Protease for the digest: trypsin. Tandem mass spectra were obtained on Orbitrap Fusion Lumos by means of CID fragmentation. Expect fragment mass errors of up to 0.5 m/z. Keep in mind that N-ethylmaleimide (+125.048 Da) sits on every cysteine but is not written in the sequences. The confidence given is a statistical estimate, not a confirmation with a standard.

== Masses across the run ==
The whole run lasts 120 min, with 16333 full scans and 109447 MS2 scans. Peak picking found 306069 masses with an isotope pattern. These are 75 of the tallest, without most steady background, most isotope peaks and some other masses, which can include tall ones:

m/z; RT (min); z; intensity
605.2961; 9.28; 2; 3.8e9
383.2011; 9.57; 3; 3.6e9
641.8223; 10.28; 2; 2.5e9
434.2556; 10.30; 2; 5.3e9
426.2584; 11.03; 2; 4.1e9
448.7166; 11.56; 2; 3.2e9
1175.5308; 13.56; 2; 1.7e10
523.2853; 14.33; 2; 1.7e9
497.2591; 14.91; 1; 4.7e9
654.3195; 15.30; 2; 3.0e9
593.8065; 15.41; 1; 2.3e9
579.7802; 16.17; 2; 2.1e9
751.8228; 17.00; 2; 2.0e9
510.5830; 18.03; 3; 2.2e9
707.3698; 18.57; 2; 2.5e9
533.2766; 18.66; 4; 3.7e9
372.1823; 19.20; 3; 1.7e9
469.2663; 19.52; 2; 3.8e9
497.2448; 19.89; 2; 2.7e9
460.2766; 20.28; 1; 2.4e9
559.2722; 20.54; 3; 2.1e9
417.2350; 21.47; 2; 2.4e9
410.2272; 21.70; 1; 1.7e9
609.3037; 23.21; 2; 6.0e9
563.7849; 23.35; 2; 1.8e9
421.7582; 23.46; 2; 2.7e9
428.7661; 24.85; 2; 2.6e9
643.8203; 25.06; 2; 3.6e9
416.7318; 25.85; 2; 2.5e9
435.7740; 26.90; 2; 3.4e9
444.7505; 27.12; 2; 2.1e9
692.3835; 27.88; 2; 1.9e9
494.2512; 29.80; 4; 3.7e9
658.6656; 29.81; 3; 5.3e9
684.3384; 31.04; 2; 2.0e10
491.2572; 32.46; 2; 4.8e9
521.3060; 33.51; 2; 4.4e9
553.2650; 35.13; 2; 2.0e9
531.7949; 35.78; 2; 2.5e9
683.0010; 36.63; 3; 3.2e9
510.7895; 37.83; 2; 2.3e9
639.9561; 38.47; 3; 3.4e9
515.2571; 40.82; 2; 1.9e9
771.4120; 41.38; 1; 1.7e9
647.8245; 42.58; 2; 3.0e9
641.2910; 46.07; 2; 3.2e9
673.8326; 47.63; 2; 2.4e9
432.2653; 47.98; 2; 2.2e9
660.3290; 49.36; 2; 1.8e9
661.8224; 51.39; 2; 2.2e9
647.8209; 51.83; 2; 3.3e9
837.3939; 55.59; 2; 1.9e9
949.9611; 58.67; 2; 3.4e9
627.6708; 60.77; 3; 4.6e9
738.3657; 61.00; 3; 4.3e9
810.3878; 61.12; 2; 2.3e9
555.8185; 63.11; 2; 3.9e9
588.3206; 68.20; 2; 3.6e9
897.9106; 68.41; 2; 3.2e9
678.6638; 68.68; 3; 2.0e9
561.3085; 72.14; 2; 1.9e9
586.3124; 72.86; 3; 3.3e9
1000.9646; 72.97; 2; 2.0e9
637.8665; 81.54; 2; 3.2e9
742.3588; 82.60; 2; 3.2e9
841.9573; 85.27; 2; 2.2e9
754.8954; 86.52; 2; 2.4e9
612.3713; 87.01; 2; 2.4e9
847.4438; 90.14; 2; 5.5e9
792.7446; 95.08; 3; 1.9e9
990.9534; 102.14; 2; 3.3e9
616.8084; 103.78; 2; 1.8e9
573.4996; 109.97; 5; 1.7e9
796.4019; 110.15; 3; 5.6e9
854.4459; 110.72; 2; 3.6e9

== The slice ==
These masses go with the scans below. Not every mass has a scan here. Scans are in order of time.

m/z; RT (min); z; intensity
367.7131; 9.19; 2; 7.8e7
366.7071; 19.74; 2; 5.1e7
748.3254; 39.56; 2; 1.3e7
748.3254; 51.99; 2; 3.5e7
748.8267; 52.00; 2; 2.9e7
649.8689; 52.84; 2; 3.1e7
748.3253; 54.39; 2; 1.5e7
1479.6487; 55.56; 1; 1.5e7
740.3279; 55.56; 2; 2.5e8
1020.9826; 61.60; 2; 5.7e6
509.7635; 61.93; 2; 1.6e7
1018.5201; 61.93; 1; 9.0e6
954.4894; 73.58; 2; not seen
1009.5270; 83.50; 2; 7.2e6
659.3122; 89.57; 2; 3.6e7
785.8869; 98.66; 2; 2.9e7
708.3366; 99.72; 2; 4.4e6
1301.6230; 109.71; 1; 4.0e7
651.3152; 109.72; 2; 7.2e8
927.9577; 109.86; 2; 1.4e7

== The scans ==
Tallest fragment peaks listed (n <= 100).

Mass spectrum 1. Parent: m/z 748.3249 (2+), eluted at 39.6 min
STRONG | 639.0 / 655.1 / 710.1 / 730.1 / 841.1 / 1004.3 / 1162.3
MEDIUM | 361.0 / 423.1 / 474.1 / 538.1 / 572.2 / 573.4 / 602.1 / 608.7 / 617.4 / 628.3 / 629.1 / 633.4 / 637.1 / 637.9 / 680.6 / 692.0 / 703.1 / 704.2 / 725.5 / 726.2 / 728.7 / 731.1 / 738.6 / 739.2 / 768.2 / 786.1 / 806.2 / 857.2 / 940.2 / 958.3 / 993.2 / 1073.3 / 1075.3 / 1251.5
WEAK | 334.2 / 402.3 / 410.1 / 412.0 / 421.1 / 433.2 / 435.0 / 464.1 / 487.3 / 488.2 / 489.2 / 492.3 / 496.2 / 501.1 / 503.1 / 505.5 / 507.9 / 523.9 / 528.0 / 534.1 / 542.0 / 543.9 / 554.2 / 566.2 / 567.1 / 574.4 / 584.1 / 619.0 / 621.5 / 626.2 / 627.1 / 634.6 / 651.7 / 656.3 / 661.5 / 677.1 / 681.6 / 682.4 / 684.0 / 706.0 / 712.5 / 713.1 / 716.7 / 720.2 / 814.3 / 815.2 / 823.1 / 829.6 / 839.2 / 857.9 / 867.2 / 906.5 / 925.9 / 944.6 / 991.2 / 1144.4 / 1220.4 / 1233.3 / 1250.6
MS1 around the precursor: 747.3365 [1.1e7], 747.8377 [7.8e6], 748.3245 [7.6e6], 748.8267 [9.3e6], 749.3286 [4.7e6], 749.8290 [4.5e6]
Fragment assignments: b4 or y7^2 at 421.1; y3 at 423.1; a5 at 464.1; b5-H2O at 474.1; y4 at 538.1; b6-H2O at 637.1; y11^2 at 637.9; y5 at 639.0; b6 at 655.1; y6 at 710.1; parent-H2O^2 at 739.2; b7-H2O at 768.2; b7 at 786.1; y7-H2O at 823.1; b8-H2O at 839.2; y7 at 841.1; b8 at 857.2; b9-H2O at 940.2; b9 at 958.3; y8 at 1004.3; b10 at 1073.3; y9 at 1075.3; y10 at 1162.3; b11 at 1220.4
Match: GYISAYMATDM(ox)EK
Chance of being right: 99%

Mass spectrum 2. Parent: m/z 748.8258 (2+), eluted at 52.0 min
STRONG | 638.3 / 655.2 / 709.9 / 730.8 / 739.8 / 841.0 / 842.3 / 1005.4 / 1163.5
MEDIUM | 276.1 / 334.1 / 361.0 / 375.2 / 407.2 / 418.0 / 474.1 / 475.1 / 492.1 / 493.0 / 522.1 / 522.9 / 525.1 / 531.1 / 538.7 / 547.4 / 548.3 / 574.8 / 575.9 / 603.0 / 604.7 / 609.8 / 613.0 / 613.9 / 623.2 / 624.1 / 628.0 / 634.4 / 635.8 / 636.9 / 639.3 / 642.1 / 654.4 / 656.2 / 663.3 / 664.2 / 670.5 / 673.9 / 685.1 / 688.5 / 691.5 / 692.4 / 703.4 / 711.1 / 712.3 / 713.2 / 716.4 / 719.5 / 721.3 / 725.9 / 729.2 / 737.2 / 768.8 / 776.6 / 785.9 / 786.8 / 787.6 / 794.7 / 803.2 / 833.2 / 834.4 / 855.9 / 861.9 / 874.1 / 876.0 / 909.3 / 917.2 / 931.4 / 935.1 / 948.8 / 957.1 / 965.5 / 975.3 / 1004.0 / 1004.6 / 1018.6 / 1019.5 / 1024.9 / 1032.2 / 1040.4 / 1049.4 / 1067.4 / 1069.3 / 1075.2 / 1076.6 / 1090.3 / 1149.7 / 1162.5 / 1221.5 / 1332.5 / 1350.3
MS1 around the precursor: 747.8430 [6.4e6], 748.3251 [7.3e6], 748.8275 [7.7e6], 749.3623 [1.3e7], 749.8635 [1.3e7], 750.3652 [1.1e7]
Fragment assignments: y2 at 276.1; b3 at 334.1; y3 at 407.2; b5-H2O at 474.1; b5 at 492.1; y4 at 522.1; y4 M+1 at 522.9; y5 at 623.2; y5 M+1 at 624.1; y11^2 at 638.3; b6 at 655.2; b6 M+1 at 656.2; y7 at 841.0; y9 at 1075.2; y10 at 1162.5
Match: GYISAYM(ox)ATDMEK as its M+1 isotope
Chance of being right: 55%
Other possibilities: GYISAYMATDM(ox)EK as its M+1 isotope (prob. 40%)
The peaks do not settle the modification site.

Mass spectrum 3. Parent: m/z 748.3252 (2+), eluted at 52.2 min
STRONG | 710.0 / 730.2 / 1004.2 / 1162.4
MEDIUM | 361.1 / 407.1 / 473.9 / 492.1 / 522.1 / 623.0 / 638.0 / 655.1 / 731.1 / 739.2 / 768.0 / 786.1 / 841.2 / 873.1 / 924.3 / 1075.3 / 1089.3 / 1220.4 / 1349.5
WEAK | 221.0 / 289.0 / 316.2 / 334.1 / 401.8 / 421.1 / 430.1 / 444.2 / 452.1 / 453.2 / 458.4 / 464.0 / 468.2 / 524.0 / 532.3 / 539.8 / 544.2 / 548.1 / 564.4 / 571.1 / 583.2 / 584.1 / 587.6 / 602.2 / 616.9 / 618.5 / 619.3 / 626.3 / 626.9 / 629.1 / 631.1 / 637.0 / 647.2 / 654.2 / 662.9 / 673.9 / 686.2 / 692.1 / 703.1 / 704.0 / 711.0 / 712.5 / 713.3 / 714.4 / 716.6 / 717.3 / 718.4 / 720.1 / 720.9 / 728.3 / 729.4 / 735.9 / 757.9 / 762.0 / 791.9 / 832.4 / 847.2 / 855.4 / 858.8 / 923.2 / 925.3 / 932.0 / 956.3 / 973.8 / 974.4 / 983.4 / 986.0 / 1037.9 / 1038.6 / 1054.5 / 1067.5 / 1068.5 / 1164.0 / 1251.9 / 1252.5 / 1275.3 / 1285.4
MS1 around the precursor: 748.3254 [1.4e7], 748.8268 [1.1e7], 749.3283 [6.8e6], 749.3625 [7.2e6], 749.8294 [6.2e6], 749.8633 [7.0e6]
Same precursor as scan 1, but 13 min later. A modification may sit on another residue here, which would move the fragments between the two sites. Recurring here: scan 1's b6, b11, y7, y8, y9 and y10.
Fragment assignments: b2 at 221.0; b3 at 334.1; y3 at 407.1; b4 at 421.1; b5-H2O at 473.9; b5 at 492.1; y4 at 522.1; y5 at 623.0; b6-H2O at 637.0; b6 at 655.1; parent-H2O^2 at 739.2; y7 at 841.2; b8 at 873.1; b9-H2O at 956.3; b9 at 974.4; y8 at 1004.2; y9 at 1075.3; b10 at 1089.3; y10 at 1162.4; b11 at 1220.4; y11 at 1275.3; b12 at 1349.5
Match: GYISAYM(ox)ATDMEK
Chance of being right: 99%

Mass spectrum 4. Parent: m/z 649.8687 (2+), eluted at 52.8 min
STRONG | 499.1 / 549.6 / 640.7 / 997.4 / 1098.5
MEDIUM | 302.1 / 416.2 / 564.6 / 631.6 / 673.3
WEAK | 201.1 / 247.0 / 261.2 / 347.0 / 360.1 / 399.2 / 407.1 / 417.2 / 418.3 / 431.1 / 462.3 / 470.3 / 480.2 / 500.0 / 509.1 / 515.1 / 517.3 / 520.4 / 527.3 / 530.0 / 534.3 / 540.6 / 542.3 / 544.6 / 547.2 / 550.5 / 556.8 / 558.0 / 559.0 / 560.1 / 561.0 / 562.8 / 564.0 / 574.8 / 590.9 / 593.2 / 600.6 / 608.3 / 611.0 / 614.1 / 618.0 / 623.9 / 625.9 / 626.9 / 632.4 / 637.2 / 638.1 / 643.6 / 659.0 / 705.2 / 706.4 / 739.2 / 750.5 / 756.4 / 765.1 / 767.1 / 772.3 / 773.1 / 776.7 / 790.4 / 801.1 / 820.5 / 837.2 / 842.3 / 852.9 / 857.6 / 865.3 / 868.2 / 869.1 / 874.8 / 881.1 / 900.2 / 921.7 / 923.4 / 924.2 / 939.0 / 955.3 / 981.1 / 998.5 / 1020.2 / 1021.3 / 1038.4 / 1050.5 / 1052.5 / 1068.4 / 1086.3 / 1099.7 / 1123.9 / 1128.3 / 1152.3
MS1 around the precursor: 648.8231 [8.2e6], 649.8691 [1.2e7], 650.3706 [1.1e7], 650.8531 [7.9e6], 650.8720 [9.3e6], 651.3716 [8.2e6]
Fragment assignments: b3 at 302.1; y4 at 360.1; b4 at 399.2; y5 at 431.1; y10^2 or a5 at 499.1; b5-H2O at 509.1; y11^2 at 549.6; y6 at 560.1; y6 M+1 at 561.0; parent-H2O^2 at 640.7; y7 at 673.3; b7 at 739.2; y8 at 772.3; b8 at 868.2; y9 at 900.2; y10 at 997.4; y10 M+1 at 998.5; b10-H2O at 1020.2; b10 at 1038.4; y11 at 1098.5; y11 M+1 at 1099.7; b12 at 1152.3
Match: TVTPQVLEAVGGK
Chance of being right: 99%

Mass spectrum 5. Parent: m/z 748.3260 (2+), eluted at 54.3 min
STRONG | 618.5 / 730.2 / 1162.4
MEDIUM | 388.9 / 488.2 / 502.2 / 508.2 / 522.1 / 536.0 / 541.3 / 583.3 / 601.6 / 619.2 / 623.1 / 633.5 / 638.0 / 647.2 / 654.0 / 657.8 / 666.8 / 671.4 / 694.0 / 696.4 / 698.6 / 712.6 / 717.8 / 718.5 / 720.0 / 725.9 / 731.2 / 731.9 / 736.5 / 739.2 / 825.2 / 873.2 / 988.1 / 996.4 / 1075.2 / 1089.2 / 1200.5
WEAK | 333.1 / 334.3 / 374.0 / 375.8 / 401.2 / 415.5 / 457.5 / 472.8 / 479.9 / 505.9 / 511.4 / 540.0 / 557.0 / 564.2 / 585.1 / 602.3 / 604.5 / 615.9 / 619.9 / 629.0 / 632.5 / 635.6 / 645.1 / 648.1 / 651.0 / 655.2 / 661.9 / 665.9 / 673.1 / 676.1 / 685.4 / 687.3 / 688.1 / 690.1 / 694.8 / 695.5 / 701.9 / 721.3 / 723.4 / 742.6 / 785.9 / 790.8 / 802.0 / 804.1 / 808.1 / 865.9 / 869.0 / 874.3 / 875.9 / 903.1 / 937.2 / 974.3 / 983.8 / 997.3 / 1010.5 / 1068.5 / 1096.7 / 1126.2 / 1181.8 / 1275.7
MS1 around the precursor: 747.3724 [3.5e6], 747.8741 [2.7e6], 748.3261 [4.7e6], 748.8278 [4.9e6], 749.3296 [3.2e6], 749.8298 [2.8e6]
Same precursor as scan 3, but 2 min later. Recurring here: that scan's b8, b9, y4, y5, y9 and y10.
Fragment assignments: y4 at 522.1; y5 at 623.1; y6 at 694.0; y6 M+1 at 694.8; parent-H2O^2 at 739.2; b8 at 873.2; b8 M+1 at 874.3; b9 at 974.3; y9 at 1075.2; y10 at 1162.4
Match: GYISAYM(ox)ATDMEK
Chance of being right: 98%

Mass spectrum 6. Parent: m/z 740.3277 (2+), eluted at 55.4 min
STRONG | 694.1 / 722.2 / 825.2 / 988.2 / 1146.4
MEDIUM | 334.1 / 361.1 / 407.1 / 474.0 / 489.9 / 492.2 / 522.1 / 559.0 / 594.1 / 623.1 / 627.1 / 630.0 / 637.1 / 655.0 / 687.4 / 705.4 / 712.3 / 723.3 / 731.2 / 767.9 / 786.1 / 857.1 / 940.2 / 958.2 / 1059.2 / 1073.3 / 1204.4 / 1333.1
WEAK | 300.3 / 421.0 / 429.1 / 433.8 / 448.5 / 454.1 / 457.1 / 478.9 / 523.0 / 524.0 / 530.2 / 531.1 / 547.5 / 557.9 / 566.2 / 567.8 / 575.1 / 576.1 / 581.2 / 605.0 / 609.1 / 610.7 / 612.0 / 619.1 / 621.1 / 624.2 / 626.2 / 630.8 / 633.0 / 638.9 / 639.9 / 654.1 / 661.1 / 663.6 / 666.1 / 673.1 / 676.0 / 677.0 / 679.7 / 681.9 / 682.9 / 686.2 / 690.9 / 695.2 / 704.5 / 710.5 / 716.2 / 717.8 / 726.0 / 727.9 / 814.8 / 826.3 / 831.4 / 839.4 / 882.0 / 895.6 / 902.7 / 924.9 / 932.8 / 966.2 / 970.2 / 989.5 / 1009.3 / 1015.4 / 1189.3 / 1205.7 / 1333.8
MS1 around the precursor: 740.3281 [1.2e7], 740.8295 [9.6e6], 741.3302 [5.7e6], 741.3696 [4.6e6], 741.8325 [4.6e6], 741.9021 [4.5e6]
Relative to scan 1, this peptide measures about 15.99 Da lighter. Shared peaks include scan 1's b6, b7, b8, b9 and b10. Moved by the same mass: scan 1's b11 to 1204.4, y3 to 407.1, y4 to 522.1, y5 to 623.1, y6 to 694.1.
Fragment assignments: b3 at 334.1; y3 at 407.1; b4 at 421.0; b5-H2O at 474.0; b5 at 492.2; y4 at 522.1; y4 M+1 at 523.0; y5 at 623.1; y5 M+1 at 624.2; b6-H2O at 637.1; b6 at 655.0; y6-H2O at 676.0; y6 at 694.1; y6 M+1 at 695.2; parent-H2O^2 at 731.2; b7 at 786.1; y7 at 825.2; y7 M+1 at 826.3; b8 at 857.1; b9-H2O at 940.2; b9 at 958.2; y8-H2O at 970.2; y8 at 988.2; y9 at 1059.2; b10 at 1073.3; y10 at 1146.4; b11 at 1204.4
Match: GYISAYMATDMEK
Chance of being right: 99%

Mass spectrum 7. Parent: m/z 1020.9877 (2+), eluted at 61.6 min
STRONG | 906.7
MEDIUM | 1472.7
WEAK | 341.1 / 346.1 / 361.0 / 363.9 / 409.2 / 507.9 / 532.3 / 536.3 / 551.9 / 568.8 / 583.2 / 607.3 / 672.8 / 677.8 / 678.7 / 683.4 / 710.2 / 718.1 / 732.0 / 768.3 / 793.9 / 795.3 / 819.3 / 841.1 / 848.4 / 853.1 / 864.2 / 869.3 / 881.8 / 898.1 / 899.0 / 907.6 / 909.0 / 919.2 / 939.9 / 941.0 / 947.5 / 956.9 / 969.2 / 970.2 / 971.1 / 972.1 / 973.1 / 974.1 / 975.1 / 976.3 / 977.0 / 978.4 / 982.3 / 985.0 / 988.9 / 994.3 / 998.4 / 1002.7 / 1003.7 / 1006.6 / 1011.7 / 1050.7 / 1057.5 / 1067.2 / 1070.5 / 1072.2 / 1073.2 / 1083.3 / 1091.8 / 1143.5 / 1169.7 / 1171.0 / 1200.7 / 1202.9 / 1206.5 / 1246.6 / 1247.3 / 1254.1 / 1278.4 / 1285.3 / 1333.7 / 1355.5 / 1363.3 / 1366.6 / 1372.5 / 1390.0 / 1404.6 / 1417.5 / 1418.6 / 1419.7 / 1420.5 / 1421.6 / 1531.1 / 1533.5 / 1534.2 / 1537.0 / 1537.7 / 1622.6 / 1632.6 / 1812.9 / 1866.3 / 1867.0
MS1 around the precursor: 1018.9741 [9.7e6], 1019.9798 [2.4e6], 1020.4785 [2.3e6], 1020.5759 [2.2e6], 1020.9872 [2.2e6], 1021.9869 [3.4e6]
Fragment assignments: y3 at 409.2; y4 at 507.9; y5 at 607.3; y14^2 at 793.9; y7 at 841.1; y16^2 at 906.7; y9 at 969.2; y9 M+1 at 970.2; b9 at 1072.2; b9 M+1 at 1073.2; y10 at 1083.3; y11 at 1246.6; b13-NH3 at 1417.5; b13-NH3 M+1 at 1418.6; y13 at 1472.7; b14 at 1533.5; b15 at 1632.6
Match: VEPENPEYNAGYAVVAYR
Chance of being right: 99%

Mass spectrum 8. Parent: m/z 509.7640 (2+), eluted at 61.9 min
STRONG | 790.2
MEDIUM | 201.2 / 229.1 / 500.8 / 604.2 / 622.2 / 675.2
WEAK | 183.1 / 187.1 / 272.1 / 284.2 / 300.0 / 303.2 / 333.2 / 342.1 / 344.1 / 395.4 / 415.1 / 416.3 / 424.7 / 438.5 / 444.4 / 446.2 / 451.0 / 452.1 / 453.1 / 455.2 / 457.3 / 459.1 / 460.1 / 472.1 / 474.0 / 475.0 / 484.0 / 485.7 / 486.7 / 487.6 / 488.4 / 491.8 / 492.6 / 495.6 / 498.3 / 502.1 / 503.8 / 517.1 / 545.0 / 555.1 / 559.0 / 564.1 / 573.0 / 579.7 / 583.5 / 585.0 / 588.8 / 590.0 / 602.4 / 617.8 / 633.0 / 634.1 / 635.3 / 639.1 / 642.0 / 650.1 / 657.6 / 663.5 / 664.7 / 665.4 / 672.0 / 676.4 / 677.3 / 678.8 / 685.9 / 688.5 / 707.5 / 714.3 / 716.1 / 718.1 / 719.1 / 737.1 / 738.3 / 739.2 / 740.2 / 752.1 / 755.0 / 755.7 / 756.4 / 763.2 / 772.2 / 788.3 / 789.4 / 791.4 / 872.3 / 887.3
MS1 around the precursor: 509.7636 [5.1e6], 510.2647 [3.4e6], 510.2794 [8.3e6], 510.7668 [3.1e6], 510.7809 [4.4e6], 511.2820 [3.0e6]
Fragment assignments: a2 at 201.2; b2 at 229.1; y2 at 333.2; b3 at 344.1; b4 at 415.1; y3 at 446.2; b5-H2O at 484.0; parent-H2O^2 at 500.8; b5 at 502.1; y4 at 517.1; y5 at 604.2; y6 at 675.2; y7 at 790.2; b8 at 872.3
Match: DIDASALWK
Chance of being right: 99%

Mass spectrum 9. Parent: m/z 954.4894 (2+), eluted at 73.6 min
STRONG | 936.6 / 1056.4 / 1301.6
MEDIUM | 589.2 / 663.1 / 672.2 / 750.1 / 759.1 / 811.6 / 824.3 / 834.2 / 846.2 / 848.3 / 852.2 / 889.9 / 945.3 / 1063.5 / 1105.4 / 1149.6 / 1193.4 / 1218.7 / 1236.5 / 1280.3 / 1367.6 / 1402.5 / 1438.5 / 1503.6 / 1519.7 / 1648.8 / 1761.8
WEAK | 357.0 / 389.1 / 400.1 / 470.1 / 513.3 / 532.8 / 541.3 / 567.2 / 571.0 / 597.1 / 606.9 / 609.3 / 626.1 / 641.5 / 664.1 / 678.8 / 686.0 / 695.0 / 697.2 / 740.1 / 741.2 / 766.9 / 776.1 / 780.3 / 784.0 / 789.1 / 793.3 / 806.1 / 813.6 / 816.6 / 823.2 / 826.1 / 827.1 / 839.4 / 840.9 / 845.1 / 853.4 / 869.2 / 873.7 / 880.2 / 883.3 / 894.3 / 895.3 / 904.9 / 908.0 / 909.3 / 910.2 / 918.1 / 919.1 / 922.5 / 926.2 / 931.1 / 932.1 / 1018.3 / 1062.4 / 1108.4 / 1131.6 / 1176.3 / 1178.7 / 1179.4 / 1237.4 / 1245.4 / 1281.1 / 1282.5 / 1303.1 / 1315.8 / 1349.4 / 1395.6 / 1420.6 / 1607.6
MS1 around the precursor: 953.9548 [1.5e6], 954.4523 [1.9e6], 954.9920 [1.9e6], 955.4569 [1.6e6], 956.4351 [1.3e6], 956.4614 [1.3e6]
Fragment assignments: b4 at 357.0; y3 at 389.1; b5 at 470.1; a6 at 513.3; b6 at 541.3; y11^2 at 597.1; y6 at 672.2; b8-H2O at 697.2; y7-H2O at 741.2; y7 at 759.1; y16^2 at 811.6; b9-H2O at 834.2; y8 at 846.2; b9 at 852.2; b9 M+1 at 853.4; y17^2 at 869.2; y18^2 at 919.1; parent-H2O^2 at 945.3; y10 at 1056.4; b11 at 1062.4; b12 at 1149.6; y11-NH3 at 1176.3; y11 at 1193.4; b13 at 1236.5; b13 M+1 at 1237.4; y12 at 1280.3; y13-H2O at 1349.4; y13 at 1367.6; y14-H2O at 1420.6; y14 at 1438.5; b16 at 1519.7; b17 at 1648.8; b18 at 1761.8
Match: AVDALASSHPLSSPADEIK
Chance of being right: 99%

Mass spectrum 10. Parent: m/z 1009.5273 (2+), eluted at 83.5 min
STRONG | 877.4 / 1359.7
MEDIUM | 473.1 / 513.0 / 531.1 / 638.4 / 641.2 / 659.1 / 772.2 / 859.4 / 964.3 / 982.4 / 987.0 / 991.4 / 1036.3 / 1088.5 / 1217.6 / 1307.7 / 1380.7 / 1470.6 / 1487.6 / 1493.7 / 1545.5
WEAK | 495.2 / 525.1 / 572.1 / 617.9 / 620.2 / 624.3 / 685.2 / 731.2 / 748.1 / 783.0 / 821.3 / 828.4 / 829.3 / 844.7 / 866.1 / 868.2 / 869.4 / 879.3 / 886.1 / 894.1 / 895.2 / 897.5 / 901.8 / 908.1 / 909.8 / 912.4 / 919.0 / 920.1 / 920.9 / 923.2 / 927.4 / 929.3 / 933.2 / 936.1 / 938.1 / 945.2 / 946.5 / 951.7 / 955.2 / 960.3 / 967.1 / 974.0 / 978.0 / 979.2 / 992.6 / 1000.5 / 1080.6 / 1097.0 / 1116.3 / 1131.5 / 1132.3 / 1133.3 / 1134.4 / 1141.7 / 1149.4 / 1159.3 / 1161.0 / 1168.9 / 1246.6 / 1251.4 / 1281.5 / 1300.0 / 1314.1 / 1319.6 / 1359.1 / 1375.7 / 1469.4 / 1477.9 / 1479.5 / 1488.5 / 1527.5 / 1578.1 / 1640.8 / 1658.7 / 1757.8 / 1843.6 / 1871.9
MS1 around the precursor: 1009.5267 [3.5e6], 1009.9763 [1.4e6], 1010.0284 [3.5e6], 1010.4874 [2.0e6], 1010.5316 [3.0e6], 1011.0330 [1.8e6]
Fragment assignments: y4 at 473.1; b4 at 525.1; y5 at 572.1; b5-H2O at 620.2; b5 at 638.4; y6 at 685.2; y7 at 772.2; y8 at 859.4; y15^2 at 877.4; b7-H2O at 912.4; y10 at 1088.5; b9 at 1159.3; y11 at 1217.6; b10 at 1246.6; y12 at 1380.7; y13 at 1493.7; b13-H2O at 1527.5; b13 at 1545.5; b14-H2O at 1640.8; b14 at 1658.7; b15 at 1757.8; b16 at 1871.9
Match: YTPYIYETQSSIVLVNK
Chance of being right: 99%

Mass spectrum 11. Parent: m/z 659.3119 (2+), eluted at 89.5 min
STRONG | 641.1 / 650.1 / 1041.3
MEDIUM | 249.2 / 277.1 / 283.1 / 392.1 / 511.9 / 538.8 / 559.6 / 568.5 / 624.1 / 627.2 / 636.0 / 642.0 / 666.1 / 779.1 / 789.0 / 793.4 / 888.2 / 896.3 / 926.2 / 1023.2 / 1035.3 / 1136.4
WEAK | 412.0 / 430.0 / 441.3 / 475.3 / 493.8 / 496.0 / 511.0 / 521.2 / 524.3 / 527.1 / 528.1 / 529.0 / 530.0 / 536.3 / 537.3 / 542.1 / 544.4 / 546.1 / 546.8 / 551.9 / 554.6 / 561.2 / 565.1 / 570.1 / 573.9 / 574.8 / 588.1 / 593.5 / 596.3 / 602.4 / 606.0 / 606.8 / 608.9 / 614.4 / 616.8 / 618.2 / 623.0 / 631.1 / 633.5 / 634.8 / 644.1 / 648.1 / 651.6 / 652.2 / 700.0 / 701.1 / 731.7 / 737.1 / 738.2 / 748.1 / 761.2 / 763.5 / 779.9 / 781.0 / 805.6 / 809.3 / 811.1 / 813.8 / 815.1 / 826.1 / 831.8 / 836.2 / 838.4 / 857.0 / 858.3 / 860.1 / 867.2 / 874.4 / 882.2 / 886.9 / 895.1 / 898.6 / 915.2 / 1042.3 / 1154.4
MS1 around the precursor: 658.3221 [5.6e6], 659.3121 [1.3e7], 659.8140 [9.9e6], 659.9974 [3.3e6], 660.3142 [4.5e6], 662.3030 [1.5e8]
Fragment assignments: a2 at 249.2; b2 at 277.1; y2 at 283.1; b3 at 392.1; y3 at 430.0; y4-H2O or a4 at 511.0; b4 at 538.8; b9^2 or y9-H2O^2 at 568.5; a5 at 624.1; y5-H2O at 648.1; parent-H2O^2 at 650.1; b5 at 652.2; y5 at 666.1; y6 at 779.1; y6 M+1 at 779.9; b6 at 789.0; b7 at 888.2; y7 at 926.2; y8-H2O at 1023.2; b8 at 1035.3; y8 at 1041.3; y8 M+1 at 1042.3; b9 at 1136.4; y9 at 1154.4
Match: YLDFIHVM(ox)TY
Chance of being right: 99%

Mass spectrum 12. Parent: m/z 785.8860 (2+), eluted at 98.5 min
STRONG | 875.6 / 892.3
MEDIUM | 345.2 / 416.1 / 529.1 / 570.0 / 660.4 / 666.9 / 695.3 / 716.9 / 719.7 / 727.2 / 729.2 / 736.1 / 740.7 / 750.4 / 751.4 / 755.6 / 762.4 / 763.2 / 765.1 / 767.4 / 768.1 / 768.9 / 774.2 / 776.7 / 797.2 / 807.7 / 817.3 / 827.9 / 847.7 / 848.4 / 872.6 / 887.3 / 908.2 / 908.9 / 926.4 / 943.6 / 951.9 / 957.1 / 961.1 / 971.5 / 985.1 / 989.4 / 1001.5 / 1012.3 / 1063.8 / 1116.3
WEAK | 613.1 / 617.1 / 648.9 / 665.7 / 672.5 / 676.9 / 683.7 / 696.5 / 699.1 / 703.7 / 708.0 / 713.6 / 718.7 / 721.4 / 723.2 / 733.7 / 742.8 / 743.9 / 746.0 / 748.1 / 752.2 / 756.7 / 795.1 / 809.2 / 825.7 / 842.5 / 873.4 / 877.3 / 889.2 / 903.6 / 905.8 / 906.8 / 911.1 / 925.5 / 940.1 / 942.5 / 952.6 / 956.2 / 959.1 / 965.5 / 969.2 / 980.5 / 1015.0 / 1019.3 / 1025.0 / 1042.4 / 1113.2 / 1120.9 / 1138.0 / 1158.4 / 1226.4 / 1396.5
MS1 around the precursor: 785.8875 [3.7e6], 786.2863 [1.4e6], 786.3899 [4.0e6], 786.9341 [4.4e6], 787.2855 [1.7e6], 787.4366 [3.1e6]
Fragment assignments: y3 at 345.2; y4 at 416.1; y5 at 529.1; b5 at 570.0; y6 at 660.4; y7 at 774.2; parent-H2O^2 at 776.7; b7 at 797.2; y8 at 887.3; b8 at 911.1; y9 at 1001.5; b9 at 1042.4; y10 at 1116.3; b11 at 1226.4; b13 at 1396.5
Match: YSGFDNLNMLAGIR
Chance of being right: 99%

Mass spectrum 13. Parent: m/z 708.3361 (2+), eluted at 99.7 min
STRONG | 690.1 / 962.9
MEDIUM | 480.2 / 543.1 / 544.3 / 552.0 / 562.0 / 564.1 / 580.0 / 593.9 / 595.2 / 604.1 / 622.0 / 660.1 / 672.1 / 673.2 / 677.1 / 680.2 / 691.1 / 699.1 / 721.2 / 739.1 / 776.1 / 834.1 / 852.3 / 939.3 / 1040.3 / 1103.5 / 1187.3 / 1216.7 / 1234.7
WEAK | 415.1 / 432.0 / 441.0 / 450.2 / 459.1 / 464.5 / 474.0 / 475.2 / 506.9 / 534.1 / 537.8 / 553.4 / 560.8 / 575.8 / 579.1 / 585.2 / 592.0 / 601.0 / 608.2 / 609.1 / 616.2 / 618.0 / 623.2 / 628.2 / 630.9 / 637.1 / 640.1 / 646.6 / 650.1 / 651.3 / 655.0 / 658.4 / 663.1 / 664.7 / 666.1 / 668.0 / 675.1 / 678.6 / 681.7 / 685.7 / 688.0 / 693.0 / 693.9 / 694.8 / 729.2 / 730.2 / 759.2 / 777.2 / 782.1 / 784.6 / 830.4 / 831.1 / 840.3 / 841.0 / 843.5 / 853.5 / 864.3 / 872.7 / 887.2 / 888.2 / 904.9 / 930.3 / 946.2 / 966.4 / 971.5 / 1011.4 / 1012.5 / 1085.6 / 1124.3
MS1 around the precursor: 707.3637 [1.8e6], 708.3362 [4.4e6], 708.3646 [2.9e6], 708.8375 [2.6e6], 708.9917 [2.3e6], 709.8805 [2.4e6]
Fragment assignments: y3-H2O at 432.0; y3 at 450.2; b4-H2O at 459.1; b9^2 at 552.0; y4 at 564.1; b5-H2O at 622.0; b5-H2O M+1 at 623.2; b5 at 640.1; y5-NH3 at 660.1; y5 at 677.1; parent-H2O^2 at 699.1; b6-H2O at 721.2; b6 at 739.1; y6-NH3 at 759.2; y6 at 776.1; y6 M+1 at 777.2; b7 at 852.3; y7 at 939.3; b8 at 966.4; y8 at 1040.3; b9 at 1103.5; y9 at 1187.3
Match: EVFTYVLNHMY
Chance of being right: 99%

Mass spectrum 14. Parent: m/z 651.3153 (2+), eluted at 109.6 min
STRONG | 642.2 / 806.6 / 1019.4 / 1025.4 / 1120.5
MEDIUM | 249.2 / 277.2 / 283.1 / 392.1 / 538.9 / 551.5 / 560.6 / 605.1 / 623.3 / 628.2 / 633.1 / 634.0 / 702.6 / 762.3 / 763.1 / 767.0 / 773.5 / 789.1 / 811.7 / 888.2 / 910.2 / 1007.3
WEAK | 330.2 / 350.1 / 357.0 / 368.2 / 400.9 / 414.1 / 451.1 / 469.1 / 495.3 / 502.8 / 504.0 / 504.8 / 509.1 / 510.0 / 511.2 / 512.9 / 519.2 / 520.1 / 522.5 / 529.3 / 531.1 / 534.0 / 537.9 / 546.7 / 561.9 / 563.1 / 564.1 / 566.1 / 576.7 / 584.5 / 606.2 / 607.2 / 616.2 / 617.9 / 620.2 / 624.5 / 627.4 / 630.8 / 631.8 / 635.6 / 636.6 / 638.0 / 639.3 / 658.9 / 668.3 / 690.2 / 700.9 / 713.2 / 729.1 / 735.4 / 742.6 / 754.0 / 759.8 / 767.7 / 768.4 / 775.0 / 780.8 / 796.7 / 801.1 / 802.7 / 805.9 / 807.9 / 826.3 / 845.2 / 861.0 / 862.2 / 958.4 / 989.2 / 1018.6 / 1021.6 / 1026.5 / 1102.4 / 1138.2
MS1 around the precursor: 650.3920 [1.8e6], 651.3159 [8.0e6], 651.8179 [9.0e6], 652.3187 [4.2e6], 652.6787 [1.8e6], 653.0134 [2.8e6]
Against scan 11, the neutral mass is about 15.99 Da lighter. Shared peaks include that scan's b2, b3, b4, b6, b7 and y2. Shifted by that mass: scan 11's b8 to 1019.4, b9 to 1120.5, y3 to 414.1, y6 to 763.1, y7 to 910.2.
Fragment assignments: a2 at 249.2; b2 at 277.2; y2 at 283.1; b3 at 392.1; y3 at 414.1; a4 at 511.2; b4 at 538.9; b9^2 or y9-H2O^2 at 560.6; parent-H2O^2 at 642.2; y6 at 763.1; b6 at 789.1; b7 at 888.2; y7 at 910.2; y8-H2O at 1007.3; b8 at 1019.4; y8 at 1025.4; y8 M+1 at 1026.5; b9-H2O at 1102.4; b9 at 1120.5
Match: YLDFIHVMTY
Chance of being right: 99%

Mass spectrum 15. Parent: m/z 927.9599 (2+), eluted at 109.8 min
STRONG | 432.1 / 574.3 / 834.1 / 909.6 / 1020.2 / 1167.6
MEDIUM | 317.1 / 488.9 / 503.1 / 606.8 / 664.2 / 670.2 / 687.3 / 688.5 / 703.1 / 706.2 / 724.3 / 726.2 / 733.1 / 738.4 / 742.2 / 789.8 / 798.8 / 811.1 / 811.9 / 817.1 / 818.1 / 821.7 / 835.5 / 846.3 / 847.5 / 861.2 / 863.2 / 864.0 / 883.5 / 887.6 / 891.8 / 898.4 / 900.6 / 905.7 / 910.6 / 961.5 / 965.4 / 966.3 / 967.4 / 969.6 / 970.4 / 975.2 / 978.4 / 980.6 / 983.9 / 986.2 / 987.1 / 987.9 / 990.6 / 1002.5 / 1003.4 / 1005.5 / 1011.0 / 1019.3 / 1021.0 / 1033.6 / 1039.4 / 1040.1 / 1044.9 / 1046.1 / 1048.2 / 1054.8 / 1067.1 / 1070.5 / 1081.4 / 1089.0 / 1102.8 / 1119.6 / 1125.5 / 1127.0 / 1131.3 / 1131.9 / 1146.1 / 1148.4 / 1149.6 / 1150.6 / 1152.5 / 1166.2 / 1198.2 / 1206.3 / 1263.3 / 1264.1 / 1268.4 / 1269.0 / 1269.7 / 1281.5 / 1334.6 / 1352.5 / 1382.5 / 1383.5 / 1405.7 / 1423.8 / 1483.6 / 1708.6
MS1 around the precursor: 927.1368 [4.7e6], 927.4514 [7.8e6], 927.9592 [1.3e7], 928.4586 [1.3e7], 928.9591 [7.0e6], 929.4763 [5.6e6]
Fragment assignments: y3 at 317.1; y4 at 432.1; y5 at 503.1; y6 at 574.3; b6-H2O at 670.2; y7 at 687.3; b6 at 688.5; y15^2 at 798.8; y8 at 834.1; y10 at 1020.2; y11 at 1167.6; y12 at 1268.4; b11 at 1281.5; b12-H2O at 1334.6; b12 at 1352.5; y13 at 1382.5; y13 M+1 at 1383.5; y14 at 1483.6
Match: EEITNTFGEFLAAN(deam)GLK
Chance of being right: 95%

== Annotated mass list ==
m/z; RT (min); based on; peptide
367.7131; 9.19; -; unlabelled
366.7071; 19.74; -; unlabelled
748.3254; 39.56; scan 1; GYISAYMATDM(ox)EK
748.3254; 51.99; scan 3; GYISAYM(ox)ATDMEK
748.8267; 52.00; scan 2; GYISAYM(ox)ATDMEK as its M+1 isotope (site uncertain)
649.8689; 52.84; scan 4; TVTPQVLEAVGGK
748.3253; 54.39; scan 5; GYISAYM(ox)ATDMEK
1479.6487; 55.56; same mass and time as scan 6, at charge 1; GYISAYMATDMEK
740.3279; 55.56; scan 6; GYISAYMATDMEK
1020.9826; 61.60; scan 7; VEPENPEYNAGYAVVAYR
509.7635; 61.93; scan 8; DIDASALWK
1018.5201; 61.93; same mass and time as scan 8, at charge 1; DIDASALWK
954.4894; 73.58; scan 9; AVDALASSHPLSSPADEIK
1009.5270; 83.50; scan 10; YTPYIYETQSSIVLVNK
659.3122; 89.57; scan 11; YLDFIHVM(ox)TY
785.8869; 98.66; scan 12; YSGFDNLNMLAGIR
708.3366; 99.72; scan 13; EVFTYVLNHMY
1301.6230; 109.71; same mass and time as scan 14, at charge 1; YLDFIHVMTY
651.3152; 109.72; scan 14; YLDFIHVMTY
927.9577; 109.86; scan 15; EEITNTFGEFLAAN(deam)GLK